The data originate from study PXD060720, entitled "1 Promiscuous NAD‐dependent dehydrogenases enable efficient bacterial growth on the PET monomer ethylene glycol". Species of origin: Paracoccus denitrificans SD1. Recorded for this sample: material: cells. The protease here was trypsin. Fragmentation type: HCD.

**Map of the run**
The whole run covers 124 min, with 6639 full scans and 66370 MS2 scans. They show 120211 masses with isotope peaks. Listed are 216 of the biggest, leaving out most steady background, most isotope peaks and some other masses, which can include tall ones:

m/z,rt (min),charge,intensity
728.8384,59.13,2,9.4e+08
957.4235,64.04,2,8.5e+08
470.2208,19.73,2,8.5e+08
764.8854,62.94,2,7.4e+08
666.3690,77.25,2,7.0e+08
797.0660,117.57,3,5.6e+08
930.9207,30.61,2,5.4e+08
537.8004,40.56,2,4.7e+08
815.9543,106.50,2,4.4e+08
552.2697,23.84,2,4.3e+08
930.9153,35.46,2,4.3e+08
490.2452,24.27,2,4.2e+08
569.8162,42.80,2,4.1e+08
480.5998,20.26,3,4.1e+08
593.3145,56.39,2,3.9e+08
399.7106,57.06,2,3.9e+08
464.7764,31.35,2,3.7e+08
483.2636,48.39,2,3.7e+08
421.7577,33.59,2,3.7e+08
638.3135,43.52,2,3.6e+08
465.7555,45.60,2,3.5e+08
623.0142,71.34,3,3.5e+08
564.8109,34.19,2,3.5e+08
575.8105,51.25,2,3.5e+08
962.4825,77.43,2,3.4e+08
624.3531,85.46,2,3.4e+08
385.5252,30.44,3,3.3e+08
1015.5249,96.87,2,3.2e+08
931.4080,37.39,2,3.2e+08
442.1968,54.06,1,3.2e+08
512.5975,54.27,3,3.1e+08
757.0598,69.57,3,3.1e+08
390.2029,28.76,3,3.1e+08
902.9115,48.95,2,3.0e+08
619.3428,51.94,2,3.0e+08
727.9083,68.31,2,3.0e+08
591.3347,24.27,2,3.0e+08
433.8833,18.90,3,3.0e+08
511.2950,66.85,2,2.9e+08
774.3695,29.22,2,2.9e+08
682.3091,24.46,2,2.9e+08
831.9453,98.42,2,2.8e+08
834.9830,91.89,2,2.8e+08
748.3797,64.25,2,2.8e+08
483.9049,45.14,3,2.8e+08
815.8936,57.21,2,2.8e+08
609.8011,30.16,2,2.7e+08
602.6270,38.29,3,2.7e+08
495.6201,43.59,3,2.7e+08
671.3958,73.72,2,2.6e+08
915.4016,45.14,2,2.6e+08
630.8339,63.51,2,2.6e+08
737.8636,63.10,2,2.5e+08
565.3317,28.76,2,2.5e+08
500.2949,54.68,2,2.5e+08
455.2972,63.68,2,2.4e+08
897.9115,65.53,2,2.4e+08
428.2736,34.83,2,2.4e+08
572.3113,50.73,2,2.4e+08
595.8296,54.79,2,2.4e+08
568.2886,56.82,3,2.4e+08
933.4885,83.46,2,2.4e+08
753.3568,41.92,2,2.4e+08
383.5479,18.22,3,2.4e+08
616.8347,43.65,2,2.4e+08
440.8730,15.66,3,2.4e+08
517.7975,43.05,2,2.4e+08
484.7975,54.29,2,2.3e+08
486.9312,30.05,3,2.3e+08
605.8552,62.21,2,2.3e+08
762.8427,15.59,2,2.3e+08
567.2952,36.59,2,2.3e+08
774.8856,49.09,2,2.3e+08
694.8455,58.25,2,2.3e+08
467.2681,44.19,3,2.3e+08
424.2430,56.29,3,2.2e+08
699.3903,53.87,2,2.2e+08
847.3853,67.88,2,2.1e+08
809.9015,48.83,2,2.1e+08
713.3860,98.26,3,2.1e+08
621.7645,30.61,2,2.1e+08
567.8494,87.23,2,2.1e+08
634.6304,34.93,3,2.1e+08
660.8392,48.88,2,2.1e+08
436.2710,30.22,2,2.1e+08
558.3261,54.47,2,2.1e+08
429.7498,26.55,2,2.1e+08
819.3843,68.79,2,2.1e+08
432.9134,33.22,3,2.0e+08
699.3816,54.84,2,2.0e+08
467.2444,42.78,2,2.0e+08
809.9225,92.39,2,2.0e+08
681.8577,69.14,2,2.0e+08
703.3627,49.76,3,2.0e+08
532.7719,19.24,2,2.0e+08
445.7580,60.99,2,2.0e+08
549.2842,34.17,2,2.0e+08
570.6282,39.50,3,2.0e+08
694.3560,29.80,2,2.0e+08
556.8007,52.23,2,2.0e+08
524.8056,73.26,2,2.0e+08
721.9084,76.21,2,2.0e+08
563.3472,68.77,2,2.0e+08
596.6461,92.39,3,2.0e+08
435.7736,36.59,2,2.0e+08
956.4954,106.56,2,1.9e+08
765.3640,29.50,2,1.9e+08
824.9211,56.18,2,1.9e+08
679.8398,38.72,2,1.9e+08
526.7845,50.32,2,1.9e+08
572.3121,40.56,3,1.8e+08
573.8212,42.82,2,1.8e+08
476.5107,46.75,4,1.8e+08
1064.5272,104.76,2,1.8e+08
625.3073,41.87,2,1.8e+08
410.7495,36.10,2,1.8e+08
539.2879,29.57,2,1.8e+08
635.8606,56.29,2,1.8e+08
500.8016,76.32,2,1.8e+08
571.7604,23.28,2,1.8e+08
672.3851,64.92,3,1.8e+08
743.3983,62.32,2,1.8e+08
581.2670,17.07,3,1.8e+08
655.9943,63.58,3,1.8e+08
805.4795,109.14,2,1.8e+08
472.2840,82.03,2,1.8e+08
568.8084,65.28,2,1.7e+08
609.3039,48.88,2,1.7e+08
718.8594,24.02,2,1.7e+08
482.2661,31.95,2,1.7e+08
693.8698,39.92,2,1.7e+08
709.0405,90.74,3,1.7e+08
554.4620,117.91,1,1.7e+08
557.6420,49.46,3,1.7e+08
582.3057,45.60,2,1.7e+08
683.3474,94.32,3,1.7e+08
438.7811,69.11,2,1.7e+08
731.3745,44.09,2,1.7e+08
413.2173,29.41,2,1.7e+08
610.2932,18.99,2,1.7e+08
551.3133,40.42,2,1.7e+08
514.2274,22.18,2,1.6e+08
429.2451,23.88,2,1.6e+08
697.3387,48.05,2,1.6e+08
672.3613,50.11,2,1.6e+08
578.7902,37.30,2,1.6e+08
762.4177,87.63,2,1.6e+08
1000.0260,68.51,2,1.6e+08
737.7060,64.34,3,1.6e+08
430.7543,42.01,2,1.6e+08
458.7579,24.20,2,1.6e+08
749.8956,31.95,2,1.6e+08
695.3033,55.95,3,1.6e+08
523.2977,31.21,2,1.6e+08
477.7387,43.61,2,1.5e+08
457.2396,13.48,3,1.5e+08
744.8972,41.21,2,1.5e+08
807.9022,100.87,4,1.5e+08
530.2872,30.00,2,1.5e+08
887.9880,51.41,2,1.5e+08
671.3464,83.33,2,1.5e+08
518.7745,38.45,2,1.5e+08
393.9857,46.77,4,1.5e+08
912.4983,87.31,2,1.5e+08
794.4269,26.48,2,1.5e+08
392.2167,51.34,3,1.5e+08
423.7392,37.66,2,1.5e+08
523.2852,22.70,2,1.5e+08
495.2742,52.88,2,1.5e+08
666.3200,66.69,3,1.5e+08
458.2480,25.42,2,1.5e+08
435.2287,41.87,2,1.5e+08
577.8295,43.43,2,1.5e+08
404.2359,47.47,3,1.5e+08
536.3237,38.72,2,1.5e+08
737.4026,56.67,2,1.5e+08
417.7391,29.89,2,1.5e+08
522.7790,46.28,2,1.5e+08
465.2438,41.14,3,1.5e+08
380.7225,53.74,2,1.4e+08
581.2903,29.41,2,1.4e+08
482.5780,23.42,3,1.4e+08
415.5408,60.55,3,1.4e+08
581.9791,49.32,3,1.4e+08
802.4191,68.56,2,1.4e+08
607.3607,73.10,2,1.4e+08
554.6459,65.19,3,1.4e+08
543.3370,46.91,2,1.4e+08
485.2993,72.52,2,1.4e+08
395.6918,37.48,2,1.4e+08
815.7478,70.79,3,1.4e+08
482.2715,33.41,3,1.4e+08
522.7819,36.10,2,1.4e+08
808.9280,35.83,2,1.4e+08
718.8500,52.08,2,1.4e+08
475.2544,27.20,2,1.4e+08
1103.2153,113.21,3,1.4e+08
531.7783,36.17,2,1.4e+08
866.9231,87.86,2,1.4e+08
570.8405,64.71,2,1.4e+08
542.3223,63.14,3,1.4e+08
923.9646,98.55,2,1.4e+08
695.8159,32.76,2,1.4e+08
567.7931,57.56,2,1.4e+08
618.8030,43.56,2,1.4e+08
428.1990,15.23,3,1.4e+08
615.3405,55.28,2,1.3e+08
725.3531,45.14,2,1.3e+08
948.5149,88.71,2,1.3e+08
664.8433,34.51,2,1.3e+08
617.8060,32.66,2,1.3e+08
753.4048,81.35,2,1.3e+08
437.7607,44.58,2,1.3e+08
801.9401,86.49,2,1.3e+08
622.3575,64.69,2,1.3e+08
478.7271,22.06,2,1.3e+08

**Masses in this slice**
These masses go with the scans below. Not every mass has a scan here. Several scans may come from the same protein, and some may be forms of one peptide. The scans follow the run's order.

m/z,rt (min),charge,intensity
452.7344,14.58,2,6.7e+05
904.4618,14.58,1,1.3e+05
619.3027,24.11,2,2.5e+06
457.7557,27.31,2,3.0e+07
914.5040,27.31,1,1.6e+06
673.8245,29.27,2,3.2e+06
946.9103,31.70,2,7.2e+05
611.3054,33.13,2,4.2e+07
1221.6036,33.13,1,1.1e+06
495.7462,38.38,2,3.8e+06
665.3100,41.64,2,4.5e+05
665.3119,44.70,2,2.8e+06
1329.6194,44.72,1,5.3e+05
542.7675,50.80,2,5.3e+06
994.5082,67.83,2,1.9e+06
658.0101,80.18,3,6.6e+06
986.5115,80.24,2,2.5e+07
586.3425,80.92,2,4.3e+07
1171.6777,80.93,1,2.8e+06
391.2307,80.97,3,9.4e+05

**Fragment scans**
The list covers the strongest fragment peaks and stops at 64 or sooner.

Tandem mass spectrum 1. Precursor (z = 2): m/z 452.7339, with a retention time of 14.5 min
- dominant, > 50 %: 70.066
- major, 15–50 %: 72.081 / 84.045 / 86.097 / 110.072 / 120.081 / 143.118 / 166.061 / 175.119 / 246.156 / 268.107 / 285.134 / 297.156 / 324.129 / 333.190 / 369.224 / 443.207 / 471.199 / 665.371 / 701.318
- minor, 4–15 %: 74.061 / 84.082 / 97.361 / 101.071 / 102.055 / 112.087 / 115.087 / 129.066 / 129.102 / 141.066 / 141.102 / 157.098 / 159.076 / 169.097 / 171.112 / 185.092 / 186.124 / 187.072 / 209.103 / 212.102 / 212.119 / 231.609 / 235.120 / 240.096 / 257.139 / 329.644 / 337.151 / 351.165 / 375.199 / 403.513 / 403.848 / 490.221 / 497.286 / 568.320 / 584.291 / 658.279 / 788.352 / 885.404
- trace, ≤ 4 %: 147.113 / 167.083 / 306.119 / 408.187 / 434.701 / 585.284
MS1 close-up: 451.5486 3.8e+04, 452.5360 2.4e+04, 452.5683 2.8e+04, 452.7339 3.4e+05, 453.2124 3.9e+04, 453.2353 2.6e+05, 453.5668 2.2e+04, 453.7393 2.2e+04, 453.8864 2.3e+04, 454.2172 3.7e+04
Suggested sequence: (pyro)-QQPAQPPR 99%
Interpreted peaks: imm P 70.07 | a1 84.05 | imm Q 101.07 | imm R-NH3 112.09 | y1 175.12 | a2 212.10 | b2 240.10 | internal-QPA 297.16 | y6++ 333.19 | b3 337.15 | y3 369.22 | b4 408.19 | y4 497.29 | y5 568.32 | y6 665.37

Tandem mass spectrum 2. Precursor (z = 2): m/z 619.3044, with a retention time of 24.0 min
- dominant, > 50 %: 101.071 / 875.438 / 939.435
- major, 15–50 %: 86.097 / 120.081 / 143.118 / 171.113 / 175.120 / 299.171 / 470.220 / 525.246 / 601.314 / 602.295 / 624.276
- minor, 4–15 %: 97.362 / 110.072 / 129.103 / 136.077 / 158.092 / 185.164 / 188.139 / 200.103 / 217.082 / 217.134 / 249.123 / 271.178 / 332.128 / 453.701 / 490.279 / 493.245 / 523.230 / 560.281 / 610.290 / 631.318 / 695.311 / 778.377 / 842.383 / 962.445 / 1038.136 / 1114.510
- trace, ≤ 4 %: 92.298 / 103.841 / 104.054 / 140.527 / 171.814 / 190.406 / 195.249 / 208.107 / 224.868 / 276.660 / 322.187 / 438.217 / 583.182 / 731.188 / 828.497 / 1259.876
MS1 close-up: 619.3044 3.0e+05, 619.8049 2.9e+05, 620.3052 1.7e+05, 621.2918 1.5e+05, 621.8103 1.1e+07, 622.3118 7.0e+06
Suggested sequence: VAQPFATSGGM(ox)R 99%
Interpreted peaks: imm Q 101.07 | imm M 104.05 | imm F 120.08 | a2 143.12 | y1-NH3 158.09 | b2 171.11 | y1 175.12 | internal-AQ 200.10 | a3 271.18 | b3 299.17 | y9++ 470.22 | y5 523.23 | y10-H2O++ 525.25 | y6-CH4SO 560.28 | y6 624.28 | y7-CH4SO 631.32 | y7 695.31 | y8 842.38 | y9-CH4SO 875.44 | y9 939.44

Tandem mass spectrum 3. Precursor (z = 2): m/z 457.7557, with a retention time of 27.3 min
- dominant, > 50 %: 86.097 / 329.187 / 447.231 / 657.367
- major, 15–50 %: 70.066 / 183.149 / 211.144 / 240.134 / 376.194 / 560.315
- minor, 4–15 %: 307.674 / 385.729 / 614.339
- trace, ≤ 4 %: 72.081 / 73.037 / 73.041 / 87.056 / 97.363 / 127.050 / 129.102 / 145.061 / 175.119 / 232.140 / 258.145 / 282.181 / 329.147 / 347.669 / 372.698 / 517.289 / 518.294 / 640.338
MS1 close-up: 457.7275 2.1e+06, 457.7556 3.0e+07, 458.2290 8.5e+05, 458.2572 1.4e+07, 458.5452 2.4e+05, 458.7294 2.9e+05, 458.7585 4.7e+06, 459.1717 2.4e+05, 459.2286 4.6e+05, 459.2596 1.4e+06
Suggested sequence: GSLPLAGSGR 99%
Interpreted peaks: imm P 70.07 | imm L/I 86.10 | b2-H2O 127.05 | b2 145.06 | y1 175.12 | internal-LP-CO 183.15 | internal-LP 211.14 | y2 232.14 | b3-H2O 240.13 | b3 258.15 | internal-PLA 282.18 | y7++ 329.19 | y4 376.19 | y8++ 385.73 | y5 447.23 | y6 560.32 | y7-NH3 640.34 | y7 657.37

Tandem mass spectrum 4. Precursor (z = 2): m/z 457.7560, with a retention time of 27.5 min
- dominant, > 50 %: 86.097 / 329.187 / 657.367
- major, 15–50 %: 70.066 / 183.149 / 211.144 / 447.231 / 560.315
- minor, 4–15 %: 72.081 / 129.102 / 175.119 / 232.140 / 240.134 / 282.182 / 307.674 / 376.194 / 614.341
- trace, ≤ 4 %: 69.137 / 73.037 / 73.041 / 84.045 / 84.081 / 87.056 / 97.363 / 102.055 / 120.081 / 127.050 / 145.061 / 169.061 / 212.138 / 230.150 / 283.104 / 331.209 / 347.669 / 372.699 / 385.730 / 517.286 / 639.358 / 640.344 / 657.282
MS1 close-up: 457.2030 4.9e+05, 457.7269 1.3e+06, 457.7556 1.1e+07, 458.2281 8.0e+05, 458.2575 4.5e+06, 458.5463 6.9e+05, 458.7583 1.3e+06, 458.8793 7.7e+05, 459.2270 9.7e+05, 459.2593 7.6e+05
The same precursor as scan 3 and at about the same time. The peaks in common include scan 3's y1, y2, y4, y5, y6, y7, y7++ and y8++.
Suggested sequence: GSLPLAGSGR 99%
Interpreted peaks: imm P 70.07 | imm L/I 86.10 | b2-H2O 127.05 | b2 145.06 | y1 175.12 | internal-LP-CO 183.15 | internal-LP 211.14 | a3 230.15 | y2 232.14 | b3-H2O 240.13 | internal-PLA 282.18 | y7++ 329.19 | y4 376.19 | y8++ 385.73 | y5 447.23 | y6 560.32 | y7-H2O 639.36 | y7-NH3 640.34 | y7 657.37

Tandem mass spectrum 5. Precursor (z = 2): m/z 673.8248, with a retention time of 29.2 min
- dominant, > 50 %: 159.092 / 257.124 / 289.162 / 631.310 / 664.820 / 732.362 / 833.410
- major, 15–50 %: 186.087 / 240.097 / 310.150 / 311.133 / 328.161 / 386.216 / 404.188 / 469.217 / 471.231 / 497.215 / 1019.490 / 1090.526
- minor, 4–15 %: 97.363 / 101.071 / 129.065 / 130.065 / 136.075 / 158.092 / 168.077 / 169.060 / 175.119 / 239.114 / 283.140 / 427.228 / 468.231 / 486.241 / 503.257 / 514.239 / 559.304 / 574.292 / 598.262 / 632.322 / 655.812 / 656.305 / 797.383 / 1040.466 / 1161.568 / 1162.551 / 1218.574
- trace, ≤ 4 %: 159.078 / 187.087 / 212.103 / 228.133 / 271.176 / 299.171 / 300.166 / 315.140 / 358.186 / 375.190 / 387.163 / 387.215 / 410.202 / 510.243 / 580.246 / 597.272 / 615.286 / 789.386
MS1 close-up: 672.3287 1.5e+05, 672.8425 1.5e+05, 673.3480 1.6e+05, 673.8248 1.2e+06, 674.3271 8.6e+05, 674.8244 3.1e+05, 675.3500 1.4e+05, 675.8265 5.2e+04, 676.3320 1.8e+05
Suggested sequence: QGAAWTTGAVDGGR 99%
Interpreted peaks: a1 101.07 | internal-GA 129.07 | a2 158.09 | internal-TG 159.08 | imm W 159.09 | b2-H2O 168.08 | b2-NH3 169.06 | y1 175.12 | b2 186.09 | internal-GAV 228.13 | b3-H2O 239.11 | b3-NH3 240.10 | b3 257.12 | y3 289.16 | a4 300.17 | b4-H2O 310.15 | b4-NH3 311.13 | b4 328.16 | y4-NH3 387.16 | y4 404.19 | b5-NH3 497.22 | y5 503.26 | y10++ 510.24 | b5 514.24 | y6 574.29 | b6-H2O 597.27 | b6-NH3 598.26 | b6 615.29 | y7 631.31 | prec-H2O++ 664.82 | y8 732.36 | y9 833.41 | y10 1019.49 | y11 1090.53 | y12 1161.57 | y13 1218.57

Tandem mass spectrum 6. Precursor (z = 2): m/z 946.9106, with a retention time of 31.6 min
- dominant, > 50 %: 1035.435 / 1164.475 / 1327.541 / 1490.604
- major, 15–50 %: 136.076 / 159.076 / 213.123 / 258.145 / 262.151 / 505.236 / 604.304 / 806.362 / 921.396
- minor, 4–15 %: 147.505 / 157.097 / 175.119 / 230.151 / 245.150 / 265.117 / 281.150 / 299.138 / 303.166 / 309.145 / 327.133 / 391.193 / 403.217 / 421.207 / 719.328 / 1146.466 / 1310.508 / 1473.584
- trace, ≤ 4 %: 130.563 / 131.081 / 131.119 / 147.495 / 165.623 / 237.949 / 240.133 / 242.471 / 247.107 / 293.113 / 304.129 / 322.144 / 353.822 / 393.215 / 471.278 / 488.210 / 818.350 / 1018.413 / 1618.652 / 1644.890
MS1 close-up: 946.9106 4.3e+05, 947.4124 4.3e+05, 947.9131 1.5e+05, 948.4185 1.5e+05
Suggested sequence: unassigned

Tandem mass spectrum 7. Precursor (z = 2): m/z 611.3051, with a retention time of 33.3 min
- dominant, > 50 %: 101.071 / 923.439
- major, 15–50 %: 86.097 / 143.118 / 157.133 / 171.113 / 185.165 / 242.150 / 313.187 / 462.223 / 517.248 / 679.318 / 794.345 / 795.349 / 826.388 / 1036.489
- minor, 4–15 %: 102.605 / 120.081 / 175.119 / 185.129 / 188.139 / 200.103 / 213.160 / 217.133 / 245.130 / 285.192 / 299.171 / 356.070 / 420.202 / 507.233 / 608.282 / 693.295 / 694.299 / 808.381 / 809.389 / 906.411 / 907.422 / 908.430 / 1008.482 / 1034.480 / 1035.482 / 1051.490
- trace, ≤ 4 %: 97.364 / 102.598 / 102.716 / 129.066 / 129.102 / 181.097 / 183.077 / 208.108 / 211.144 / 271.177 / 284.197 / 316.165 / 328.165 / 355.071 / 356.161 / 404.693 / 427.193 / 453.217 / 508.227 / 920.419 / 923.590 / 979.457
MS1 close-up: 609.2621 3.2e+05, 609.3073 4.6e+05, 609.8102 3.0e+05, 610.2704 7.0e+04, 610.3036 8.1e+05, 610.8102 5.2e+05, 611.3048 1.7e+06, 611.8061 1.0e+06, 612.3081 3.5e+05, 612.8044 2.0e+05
Against scan 2, this peptide measures about 16.00 Da lighter. The peaks in common include that scan's b2, b3 and y1. Moved by the same mass: scan 2's y5 to 507.23, y6 to 608.28, y7 to 679.32, y8 to 826.39, y9 to 923.44.
Suggested sequence: VAQPFATSGGMR 99%
Interpreted peaks: imm Q 101.07 | imm F 120.08 | a2 143.12 | b2 171.11 | y1 175.12 | internal-AQ 200.10 | internal-PF-CO 217.13 | internal-PF 245.13 | a3 271.18 | b3 299.17 | internal-PFA 316.17 | y8-H2O++ 404.69 | y4 420.20 | y9-H2O++ 453.22 | y9++ 462.22 | y5 507.23 | y10-H2O++ 517.25 | y6 608.28 | y7 679.32 | y8-H2O 808.38 | y8 826.39 | y9-NH3 906.41 | y9-NH3 M+1 907.42 | y9 923.44 | y10-NH3 1034.48 | y10-NH3 M+1 1035.48 | y10 1051.49

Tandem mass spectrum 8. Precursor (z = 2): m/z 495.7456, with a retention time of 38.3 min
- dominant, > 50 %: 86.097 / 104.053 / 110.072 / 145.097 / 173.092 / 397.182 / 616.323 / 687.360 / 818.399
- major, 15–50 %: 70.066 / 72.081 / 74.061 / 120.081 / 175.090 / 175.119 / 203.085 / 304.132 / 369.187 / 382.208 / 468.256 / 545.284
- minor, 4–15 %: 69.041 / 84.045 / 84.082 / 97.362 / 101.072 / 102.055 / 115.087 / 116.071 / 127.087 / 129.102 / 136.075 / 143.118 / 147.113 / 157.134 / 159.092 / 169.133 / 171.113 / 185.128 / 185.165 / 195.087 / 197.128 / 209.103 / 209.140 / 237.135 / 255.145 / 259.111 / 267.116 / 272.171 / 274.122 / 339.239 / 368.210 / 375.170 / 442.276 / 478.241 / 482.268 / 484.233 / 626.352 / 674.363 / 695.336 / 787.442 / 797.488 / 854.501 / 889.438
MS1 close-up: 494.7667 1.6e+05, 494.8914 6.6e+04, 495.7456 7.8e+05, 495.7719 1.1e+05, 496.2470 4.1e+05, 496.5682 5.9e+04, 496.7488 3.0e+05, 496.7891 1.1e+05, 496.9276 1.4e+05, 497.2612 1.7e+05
Suggested sequence: TAMAACGLRP 90%
Interpreted peaks: imm P 70.07 | a1 74.06 | imm L/I 86.10 | imm M 104.05 | y1 116.07 | internal-GL-CO 143.12 | a2 145.10 | internal-GL 171.11 | b2 173.09 | internal-AM-CO 175.09 | internal-AM 203.09 | y2-NH3 255.15 | y2 272.17 | internal-AMA 274.12 | b3 304.13 | b4 375.17 | y4 442.28 | y5 545.28 | y6 616.32 | y7 687.36 | y8 818.40 | y9 889.44

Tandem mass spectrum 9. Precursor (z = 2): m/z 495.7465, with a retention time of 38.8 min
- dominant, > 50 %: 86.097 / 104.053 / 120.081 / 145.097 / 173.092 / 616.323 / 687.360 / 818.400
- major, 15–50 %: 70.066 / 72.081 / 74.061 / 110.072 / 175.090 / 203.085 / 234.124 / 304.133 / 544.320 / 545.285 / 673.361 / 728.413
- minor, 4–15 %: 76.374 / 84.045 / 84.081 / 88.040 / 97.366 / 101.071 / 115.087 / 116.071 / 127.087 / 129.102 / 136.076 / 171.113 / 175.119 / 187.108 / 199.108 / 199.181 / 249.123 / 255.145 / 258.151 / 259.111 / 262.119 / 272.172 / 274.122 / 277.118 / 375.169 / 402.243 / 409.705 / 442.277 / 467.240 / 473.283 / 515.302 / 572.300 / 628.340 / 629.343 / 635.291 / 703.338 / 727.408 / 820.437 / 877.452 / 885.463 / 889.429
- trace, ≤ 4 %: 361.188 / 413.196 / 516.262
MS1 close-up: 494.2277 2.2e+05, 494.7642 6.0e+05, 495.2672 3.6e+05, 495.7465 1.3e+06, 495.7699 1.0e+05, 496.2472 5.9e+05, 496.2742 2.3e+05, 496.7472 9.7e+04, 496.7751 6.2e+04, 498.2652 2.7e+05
Same precursor as scan 8. Shared peaks include that scan's b4, y1, y2, y4, y5, y6, y7 and y8.
Suggested sequence: TAMAACGLRP 90%
Interpreted peaks: imm P 70.07 | a1 74.06 | imm L/I 86.10 | imm M 104.05 | y1 116.07 | a2 145.10 | internal-GL 171.11 | b2 173.09 | internal-AM-CO 175.09 | internal-AM 203.09 | y2-NH3 255.15 | y2 272.17 | internal-AMA 274.12 | b3 304.13 | b4 375.17 | y8++ 409.71 | y4 442.28 | y5 545.29 | y6 616.32 | y7 687.36 | y8 818.40

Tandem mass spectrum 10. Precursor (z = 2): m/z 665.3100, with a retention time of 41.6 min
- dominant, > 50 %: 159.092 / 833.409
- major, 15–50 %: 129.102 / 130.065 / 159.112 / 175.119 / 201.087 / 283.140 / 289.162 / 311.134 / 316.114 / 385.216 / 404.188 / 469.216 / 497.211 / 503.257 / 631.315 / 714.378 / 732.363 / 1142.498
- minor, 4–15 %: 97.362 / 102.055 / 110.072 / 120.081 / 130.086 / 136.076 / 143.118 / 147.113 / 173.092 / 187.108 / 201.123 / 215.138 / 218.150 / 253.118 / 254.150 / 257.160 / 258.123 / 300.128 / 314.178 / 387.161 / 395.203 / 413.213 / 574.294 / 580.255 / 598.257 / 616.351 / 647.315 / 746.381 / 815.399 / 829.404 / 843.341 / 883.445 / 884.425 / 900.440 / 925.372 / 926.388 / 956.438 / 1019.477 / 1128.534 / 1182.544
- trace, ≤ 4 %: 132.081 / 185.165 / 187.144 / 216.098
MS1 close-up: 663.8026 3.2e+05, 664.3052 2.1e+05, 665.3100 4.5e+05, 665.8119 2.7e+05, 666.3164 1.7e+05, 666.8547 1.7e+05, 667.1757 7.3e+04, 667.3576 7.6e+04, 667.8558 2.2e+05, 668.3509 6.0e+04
Against scan 5, this peptide measures about 17.03 Da lighter. The peaks in common include that scan's y1, y3, y4, y5, y6, y7, y8 and y9. Moved by the same mass: that scan's b4 to 311.13, b5 to 497.21, b6 to 598.26.
Suggested sequence: (pyro)-QGAAWTTGAVDGGR 99%
Interpreted peaks: imm W 159.09 | y1 175.12 | internal-AW 258.12 | a4 283.14 | y3 289.16 | b4 311.13 | y4-NH3 387.16 | y4 404.19 | a5 469.22 | b5 497.21 | y5 503.26 | y6 574.29 | b6-H2O 580.26 | b6 598.26 | y7 631.32 | y8 732.36 | y9-H2O 815.40 | y9 833.41
Likely interfering peptide: AEDLADPAELER (2+), giving b2 201.09 | b3 316.11 | y6 714.38 | y7 829.40 | y8 900.44

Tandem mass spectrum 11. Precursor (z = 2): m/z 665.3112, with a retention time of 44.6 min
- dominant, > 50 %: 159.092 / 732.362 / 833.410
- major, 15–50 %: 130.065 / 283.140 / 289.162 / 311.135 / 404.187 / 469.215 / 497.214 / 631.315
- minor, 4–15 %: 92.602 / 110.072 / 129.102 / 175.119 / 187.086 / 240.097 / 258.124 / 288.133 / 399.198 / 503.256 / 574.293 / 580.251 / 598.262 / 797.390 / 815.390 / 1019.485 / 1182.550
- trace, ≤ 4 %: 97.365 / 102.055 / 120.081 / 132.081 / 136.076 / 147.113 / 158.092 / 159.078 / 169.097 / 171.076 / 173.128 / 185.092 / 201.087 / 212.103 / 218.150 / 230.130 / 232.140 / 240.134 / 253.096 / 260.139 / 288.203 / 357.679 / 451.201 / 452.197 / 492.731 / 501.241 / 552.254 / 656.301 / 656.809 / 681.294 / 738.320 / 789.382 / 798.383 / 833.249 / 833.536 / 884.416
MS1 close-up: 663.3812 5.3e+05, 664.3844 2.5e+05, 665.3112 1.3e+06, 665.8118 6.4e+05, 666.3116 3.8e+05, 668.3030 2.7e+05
The same precursor as scan 10, but 3 min later. The peaks in common include scan 10's y1, y3, y4, y5, y6, y7, y8 and y9.
Suggested sequence: (pyro)-QGAAWTTGAVDGGR 99%
Interpreted peaks: y1-NH3 158.09 | internal-TG 159.08 | imm W 159.09 | y1 175.12 | a3 212.10 | internal-AW-CO 230.13 | y2 232.14 | b3 240.10 | internal-AW 258.12 | internal-WT-CO 260.14 | a4 283.14 | internal-WT 288.13 | y3 289.16 | b4 311.14 | y8-H2O++ 357.68 | y4 404.19 | b5 497.21 | y10-H2O++ 501.24 | y5 503.26 | y6 574.29 | b6-H2O 580.25 | b6 598.26 | y7 631.32 | prec-H2O++ 656.30 | prec-H2O++ M+1 656.81 | b7-H2O 681.29 | y8 732.36 | b8-H2O 738.32 | y9 833.41 | y10 1019.49

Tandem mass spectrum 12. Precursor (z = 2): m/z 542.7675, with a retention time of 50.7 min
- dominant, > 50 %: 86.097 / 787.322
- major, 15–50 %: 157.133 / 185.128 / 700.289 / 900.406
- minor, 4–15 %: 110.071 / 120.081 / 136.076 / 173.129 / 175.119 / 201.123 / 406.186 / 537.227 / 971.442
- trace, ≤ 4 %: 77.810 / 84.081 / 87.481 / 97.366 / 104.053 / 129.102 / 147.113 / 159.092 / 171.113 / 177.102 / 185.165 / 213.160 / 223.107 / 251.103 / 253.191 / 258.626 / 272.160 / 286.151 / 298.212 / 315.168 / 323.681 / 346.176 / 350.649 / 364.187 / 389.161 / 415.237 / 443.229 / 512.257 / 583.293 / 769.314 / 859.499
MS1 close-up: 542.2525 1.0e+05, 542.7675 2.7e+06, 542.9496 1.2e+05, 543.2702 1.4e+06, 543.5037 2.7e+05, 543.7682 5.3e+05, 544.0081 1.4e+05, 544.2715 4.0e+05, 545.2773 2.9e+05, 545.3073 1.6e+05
Suggested sequence: LALSYMCQR 90%
Interpreted peaks: imm L/I 86.10 | imm M 104.05 | imm Y 136.08 | a2 157.13 | internal-LS-CO 173.13 | y1 175.12 | b2 185.13 | internal-LS 201.12 | internal-SY-CO 223.11 | internal-SY 251.10 | internal-ALS 272.16 | y2-NH3 286.15 | b3 298.21 | internal-LSY-H2O 346.18 | y5++ 350.65 | internal-LSY 364.19 | y3-NH3 389.16 | y3 406.19 | y4 537.23 | y5 700.29 | y6-H2O 769.31 | y6 787.32 | y7 900.41 | y8 971.44

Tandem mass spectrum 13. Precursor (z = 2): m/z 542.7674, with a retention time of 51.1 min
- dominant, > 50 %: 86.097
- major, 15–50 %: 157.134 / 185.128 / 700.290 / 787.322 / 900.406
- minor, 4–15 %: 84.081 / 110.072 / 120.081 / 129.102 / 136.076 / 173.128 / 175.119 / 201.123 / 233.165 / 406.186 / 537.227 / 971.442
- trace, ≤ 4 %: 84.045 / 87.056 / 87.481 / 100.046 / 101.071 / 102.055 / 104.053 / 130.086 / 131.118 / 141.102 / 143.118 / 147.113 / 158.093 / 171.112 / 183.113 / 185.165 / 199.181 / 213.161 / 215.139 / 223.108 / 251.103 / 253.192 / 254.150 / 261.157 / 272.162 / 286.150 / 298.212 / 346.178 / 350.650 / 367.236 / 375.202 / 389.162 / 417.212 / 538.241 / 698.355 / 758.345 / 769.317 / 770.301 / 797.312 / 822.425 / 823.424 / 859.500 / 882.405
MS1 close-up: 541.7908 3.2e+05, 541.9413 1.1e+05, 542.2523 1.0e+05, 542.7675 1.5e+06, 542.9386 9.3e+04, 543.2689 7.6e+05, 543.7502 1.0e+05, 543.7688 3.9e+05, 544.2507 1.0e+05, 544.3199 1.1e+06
Same precursor as scan 12 and at about the same time. The peaks in common include that scan's y1, y3, y4, y5, y5++, y6, y7 and y8.
Suggested sequence: LALSYMCQR 90%
Interpreted peaks: imm Q-NH3 84.05 | imm L/I 86.10 | imm Q 101.07 | imm M 104.05 | imm Y 136.08 | a2 157.13 | y1-NH3 158.09 | internal-LS-CO 173.13 | y1 175.12 | internal-LS-H2O 183.11 | b2 185.13 | internal-LS 201.12 | internal-SY-CO 223.11 | internal-SY 251.10 | internal-ALS-H2O 254.15 | internal-ALS 272.16 | y2-NH3 286.15 | b3 298.21 | y5++ 350.65 | b4-H2O 367.24 | y3-NH3 389.16 | y3 406.19 | y4 537.23 | y5 700.29 | y6-H2O 769.32 | y6-NH3 770.30 | y6 787.32 | y7 900.41 | y8 971.44

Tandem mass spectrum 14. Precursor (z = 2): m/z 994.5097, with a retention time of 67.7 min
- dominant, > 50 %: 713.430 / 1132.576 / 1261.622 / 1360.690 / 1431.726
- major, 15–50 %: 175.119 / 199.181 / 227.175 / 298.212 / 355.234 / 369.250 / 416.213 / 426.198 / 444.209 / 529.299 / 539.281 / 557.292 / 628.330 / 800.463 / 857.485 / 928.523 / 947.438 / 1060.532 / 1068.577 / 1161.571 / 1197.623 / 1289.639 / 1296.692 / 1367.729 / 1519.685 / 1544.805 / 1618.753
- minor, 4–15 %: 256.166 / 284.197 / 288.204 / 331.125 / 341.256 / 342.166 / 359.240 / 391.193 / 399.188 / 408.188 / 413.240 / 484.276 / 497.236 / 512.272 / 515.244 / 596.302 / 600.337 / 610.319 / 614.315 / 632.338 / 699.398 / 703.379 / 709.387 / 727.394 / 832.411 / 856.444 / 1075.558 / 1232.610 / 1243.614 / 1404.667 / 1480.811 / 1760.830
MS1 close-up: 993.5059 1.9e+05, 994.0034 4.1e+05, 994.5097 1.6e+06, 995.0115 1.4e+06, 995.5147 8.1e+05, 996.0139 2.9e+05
Suggested sequence: GSEGLIAVEGM(ox)AGSPGSLALR 99%
Interpreted peaks: y1 175.12 | internal-GLI 284.20 | y2 288.20 | b4 331.13 | internal-GLIA 355.23 | y3 359.24 | internal-EGLI 413.24 | a5 416.21 | b5-H2O 426.20 | b5 444.21 | a6 529.30 | b6-H2O 539.28 | b6 557.29 | a7 600.34 | b7-H2O 610.32 | b7 628.33 | b8-H2O 709.39 | y7 713.43 | b8 727.39 | y8 800.46 | b9 856.44 | y9 857.49 | y10 928.52 | y12-CH4SO 1068.58 | y11 1075.56 | y12 1132.58 | y13-CH4SO 1197.62 | y13-H2O 1243.61 | y13 1261.62 | y14-CH4SO 1296.69 | y14 1360.69 | y15-CH4SO 1367.73 | y15 1431.73 | y16-CH4SO 1480.81 | y16 1544.81
Likely interfering peptide: LLAAVDDGATLDEAGALTDR (2+), giving b2 227.18 | b3 298.21 | b4 369.25 | y3 391.19 | y6 632.34 | y7 703.38 | y8 832.41 | y9 947.44 | y10 1060.53 | y11 1161.57 | y12 1232.61 | y13 1289.64 | y14 1404.67 | y15 1519.69 | y16 1618.75 | y18 1760.83

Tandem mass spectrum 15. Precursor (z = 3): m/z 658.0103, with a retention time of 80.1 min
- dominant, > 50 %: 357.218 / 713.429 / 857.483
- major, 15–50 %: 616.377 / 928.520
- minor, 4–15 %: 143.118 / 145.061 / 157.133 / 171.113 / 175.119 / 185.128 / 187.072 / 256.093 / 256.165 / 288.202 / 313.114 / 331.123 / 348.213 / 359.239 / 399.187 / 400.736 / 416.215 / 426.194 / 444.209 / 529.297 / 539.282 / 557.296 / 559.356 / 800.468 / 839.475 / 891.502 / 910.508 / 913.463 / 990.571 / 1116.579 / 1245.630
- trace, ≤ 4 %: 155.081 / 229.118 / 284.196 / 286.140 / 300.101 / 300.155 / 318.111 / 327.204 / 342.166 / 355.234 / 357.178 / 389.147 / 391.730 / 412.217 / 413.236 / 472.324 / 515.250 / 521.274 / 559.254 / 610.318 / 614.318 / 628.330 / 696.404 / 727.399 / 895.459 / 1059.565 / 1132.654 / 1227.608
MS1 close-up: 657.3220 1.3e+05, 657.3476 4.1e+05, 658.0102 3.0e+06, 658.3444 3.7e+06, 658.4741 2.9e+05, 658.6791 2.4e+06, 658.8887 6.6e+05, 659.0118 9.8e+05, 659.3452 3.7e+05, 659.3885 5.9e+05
Against scan 14, the neutral mass is about 16.00 Da lighter. Recurring here: scan 14's b8, y1, y2, y3, y7, y8, y9 and y10. Shifted by that mass: scan 14's y11 to 1059.57, y12 to 1116.58, y13 to 1245.63.
Suggested sequence: GSEGLIAVEGMAGSPGSLALR 99%
Interpreted peaks: internal-GL-CO 143.12 | b2 145.06 | internal-PG 155.08 | internal-GL 171.11 | y1 175.12 | internal-EG 187.07 | internal-VE 229.12 | b3-H2O 256.09 | internal-GLI 284.20 | internal-VEG 286.14 | y2 288.20 | internal-EGM-H2O 300.10 | internal-EGL 300.16 | b4-H2O 313.11 | internal-EGM 318.11 | b4 331.12 | y7-H2O++ 348.21 | internal-GLIA 355.23 | internal-AVEG 357.18 | y7++ 357.22 | y3 359.24 | internal-EGMA 389.15 | y8-H2O++ 391.73 | y8++ 400.74 | internal-EGLI 413.24 | a5 416.22 | b5-H2O 426.19 | b5 444.21 | y4 472.32 | y11-H2O++ 521.27 | a6 529.30 | b6-H2O 539.28 | b6 557.30 | y5 559.36 | b7-H2O 610.32 | y6 616.38 | b7 628.33 | y7-NH3 696.40 | y7 713.43 | b8 727.40 | y8 800.47 | y9-H2O 839.48 | y9 857.48 | b10-H2O 895.46 | y10-H2O 910.51 | b10 913.46 | y10 928.52 | y11 1059.57 | y12 1116.58 | y13-H2O 1227.61 | y13 1245.63
Likely interfering peptide: ALAAVGFNITAIR (2+), giving b2 185.13 | b3 256.17 | b4 327.20 | y8 891.50 | y9 990.57 | y11 1132.65

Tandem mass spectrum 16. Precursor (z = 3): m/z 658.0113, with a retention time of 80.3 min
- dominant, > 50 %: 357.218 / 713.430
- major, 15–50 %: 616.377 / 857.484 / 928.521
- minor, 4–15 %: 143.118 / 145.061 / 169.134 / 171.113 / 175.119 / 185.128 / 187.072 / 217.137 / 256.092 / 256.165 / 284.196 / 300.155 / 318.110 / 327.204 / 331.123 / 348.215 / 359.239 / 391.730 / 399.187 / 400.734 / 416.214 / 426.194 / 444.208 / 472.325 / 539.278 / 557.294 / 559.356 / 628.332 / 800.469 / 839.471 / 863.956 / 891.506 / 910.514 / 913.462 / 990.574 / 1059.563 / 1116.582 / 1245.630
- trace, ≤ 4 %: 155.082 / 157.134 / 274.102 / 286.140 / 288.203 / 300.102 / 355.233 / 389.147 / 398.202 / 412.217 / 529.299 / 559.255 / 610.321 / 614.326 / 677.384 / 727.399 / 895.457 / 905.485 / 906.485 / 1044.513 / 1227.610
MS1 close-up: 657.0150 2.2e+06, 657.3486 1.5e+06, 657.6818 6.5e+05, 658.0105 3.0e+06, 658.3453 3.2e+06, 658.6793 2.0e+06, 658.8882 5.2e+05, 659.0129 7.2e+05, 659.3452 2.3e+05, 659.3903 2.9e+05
The same precursor as scan 15 and at about the same time. Shared peaks include scan 15's y7++, y8, y8++, y9, y10, y11, y12 and y13.
Suggested sequence: GSEGLIAVEGMAGSPGSLALR 99%
Interpreted peaks: internal-GL-CO 143.12 | b2 145.06 | internal-PG 155.08 | internal-GL 171.11 | y1 175.12 | internal-EG 187.07 | b3-H2O 256.09 | b3 274.10 | internal-GLI 284.20 | internal-VEG 286.14 | y2 288.20 | internal-EGM-H2O 300.10 | internal-EGL 300.16 | internal-EGM 318.11 | b4 331.12 | y7-H2O++ 348.22 | internal-GLIA 355.23 | y7++ 357.22 | y3 359.24 | internal-EGMA 389.15 | y8-H2O++ 391.73 | y8++ 400.73 | a5 416.21 | b5-H2O 426.19 | b5 444.21 | y4 472.33 | a6 529.30 | b6-H2O 539.28 | b6 557.29 | y5 559.36 | b7-H2O 610.32 | y6 616.38 | b7 628.33 | y7 713.43 | b8 727.40 | y8 800.47 | y9-H2O 839.47 | y9 857.48 | b10-H2O 895.46 | y19-H2O++ 905.49 | y10-H2O 910.51 | b10 913.46 | y10 928.52 | b11 1044.51 | y11 1059.56 | y12 1116.58 | y13-H2O 1227.61 | y13 1245.63
Likely interfering peptide: ALAAVGFNITAIR (2+), giving b2 185.13 | b3 256.17 | b4 327.20 | y8 891.51 | y9 990.57

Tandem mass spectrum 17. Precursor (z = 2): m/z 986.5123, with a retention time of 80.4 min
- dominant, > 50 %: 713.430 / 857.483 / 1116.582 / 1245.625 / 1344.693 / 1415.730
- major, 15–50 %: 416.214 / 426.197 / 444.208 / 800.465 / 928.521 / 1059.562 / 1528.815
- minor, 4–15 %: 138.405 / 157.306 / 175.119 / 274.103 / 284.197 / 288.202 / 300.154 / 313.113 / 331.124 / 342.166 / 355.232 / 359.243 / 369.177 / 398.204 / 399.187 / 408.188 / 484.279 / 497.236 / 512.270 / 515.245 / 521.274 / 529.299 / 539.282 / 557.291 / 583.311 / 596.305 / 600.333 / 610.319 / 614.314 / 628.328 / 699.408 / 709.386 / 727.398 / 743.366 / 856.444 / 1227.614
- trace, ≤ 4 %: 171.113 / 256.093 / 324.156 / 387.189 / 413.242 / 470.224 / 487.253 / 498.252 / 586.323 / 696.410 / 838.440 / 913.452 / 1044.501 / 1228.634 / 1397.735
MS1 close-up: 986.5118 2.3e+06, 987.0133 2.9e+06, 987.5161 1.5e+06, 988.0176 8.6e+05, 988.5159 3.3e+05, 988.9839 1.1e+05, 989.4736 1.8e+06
The same neutral mass as scan 15, at another charge and at about the same time. The peaks in common include that scan's y3, y7, y8, y9, y10, y11, y12 and y13.
Suggested sequence: GSEGLIAVEGMAGSPGSLALR 99%
Interpreted peaks: internal-GL 171.11 | y1 175.12 | b3-H2O 256.09 | b3 274.10 | internal-GLI 284.20 | y2 288.20 | internal-EGL 300.15 | b4-H2O 313.11 | b4 331.12 | internal-GLIA 355.23 | y3 359.24 | internal-SEGL 387.19 | internal-EGLI 413.24 | a5 416.21 | b5-H2O 426.20 | b5 444.21 | y11-H2O++ 521.27 | a6 529.30 | b6-H2O 539.28 | b6 557.29 | a7 600.33 | b7-H2O 610.32 | y13-H2O++ 614.31 | b7 628.33 | y7-NH3 696.41 | a8 699.41 | b8-H2O 709.39 | y7 713.43 | b8 727.40 | y8 800.47 | b9 856.44 | y9 857.48 | y10 928.52 | b11 1044.50 | y11 1059.56 | y12 1116.58 | y13-H2O 1227.61 | y13 1245.63 | y14 1344.69 | y15 1415.73 | y16 1528.82

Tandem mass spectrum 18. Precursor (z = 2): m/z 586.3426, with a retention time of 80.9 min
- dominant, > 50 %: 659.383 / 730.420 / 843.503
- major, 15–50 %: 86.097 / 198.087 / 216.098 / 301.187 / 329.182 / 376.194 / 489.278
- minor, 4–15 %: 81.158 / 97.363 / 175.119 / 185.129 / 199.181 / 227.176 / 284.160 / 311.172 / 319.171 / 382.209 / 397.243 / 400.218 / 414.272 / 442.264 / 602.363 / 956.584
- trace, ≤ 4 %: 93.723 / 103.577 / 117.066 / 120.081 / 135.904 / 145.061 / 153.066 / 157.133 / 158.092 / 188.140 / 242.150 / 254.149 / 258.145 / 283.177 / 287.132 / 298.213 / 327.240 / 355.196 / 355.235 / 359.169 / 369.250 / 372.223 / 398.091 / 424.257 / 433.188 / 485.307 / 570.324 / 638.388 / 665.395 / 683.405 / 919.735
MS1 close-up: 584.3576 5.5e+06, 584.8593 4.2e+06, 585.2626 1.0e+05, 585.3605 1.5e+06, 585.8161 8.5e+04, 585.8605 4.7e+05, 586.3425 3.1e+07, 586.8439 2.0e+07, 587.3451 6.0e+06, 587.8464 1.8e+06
Suggested sequence: GSALLAGLLGGSR 99%
Interpreted peaks: imm L/I 86.10 | a2 117.07 | b2 145.06 | internal-AL-CO 157.13 | y1-NH3 158.09 | y1 175.12 | internal-AL 185.13 | b3-H2O 198.09 | internal-LL-CO 199.18 | b3 216.10 | internal-LL 227.18 | internal-LAG 242.15 | internal-ALL 298.21 | a4 301.19 | b4-H2O 311.17 | y3 319.17 | b4 329.18 | internal-LLAG 355.24 | y4-NH3 359.17 | internal-ALLA 369.25 | y4 376.19 | a5 414.27 | b5-H2O 424.26 | b5 442.26 | y5 489.28 | b7 570.32 | y6 602.36 | y7 659.38 | b8-H2O 665.40 | b8 683.41 | y8 730.42 | y9 843.50 | y10 956.58

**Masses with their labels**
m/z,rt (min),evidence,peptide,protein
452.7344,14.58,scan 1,(pyro)-QQPAQPPR,Uncharacterized protein (A1B452)
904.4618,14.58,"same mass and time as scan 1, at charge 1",(pyro)-QQPAQPPR,Uncharacterized protein (A1B452)
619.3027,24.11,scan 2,VAQPFATSGGM(ox)R,Uncharacterized protein (A1B452)
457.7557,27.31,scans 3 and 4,GSLPLAGSGR,Uncharacterized protein (A1B452)
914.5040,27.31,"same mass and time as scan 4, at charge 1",GSLPLAGSGR,Uncharacterized protein (A1B452)
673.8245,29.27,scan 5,QGAAWTTGAVDGGR,Uncharacterized protein (A1B452)
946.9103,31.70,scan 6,unknown,-
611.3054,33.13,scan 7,VAQPFATSGGMR,Uncharacterized protein (A1B452)
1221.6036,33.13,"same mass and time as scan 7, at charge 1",VAQPFATSGGMR,Uncharacterized protein (A1B452)
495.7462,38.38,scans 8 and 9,TAMAACGLRP,Uncharacterized protein (A1B452)
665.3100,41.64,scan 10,(pyro)-QGAAWTTGAVDGGR,Uncharacterized protein (A1B452)
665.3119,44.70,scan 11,(pyro)-QGAAWTTGAVDGGR,Uncharacterized protein (A1B452)
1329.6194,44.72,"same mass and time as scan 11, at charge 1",(pyro)-QGAAWTTGAVDGGR,Uncharacterized protein (A1B452)
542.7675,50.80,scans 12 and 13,LALSYMCQR,Uncharacterized protein (A1B452)
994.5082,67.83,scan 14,GSEGLIAVEGM(ox)AGSPGSLALR,Uncharacterized protein (A1B452)
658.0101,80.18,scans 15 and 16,GSEGLIAVEGMAGSPGSLALR,Uncharacterized protein (A1B452)
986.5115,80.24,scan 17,GSEGLIAVEGMAGSPGSLALR,Uncharacterized protein (A1B452)
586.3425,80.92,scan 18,GSALLAGLLGGSR,Uncharacterized protein (A1B452)
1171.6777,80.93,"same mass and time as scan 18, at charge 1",GSALLAGLLGGSR,Uncharacterized protein (A1B452)
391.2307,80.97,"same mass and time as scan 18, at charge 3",GSALLAGLLGGSR,Uncharacterized protein (A1B452)

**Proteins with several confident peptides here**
- Scans 1, 2, 3, 4, 5, 7, 8, 9, 10, 11, 12, 13, 14, 15, 16, 17 and 18: 8 peptides of Uncharacterized protein (Pden_2204, A1B452). These scans cover residues 69-90, 101-130, 136-147, 154-166, 176-185 and 189-198 of its 198 residues.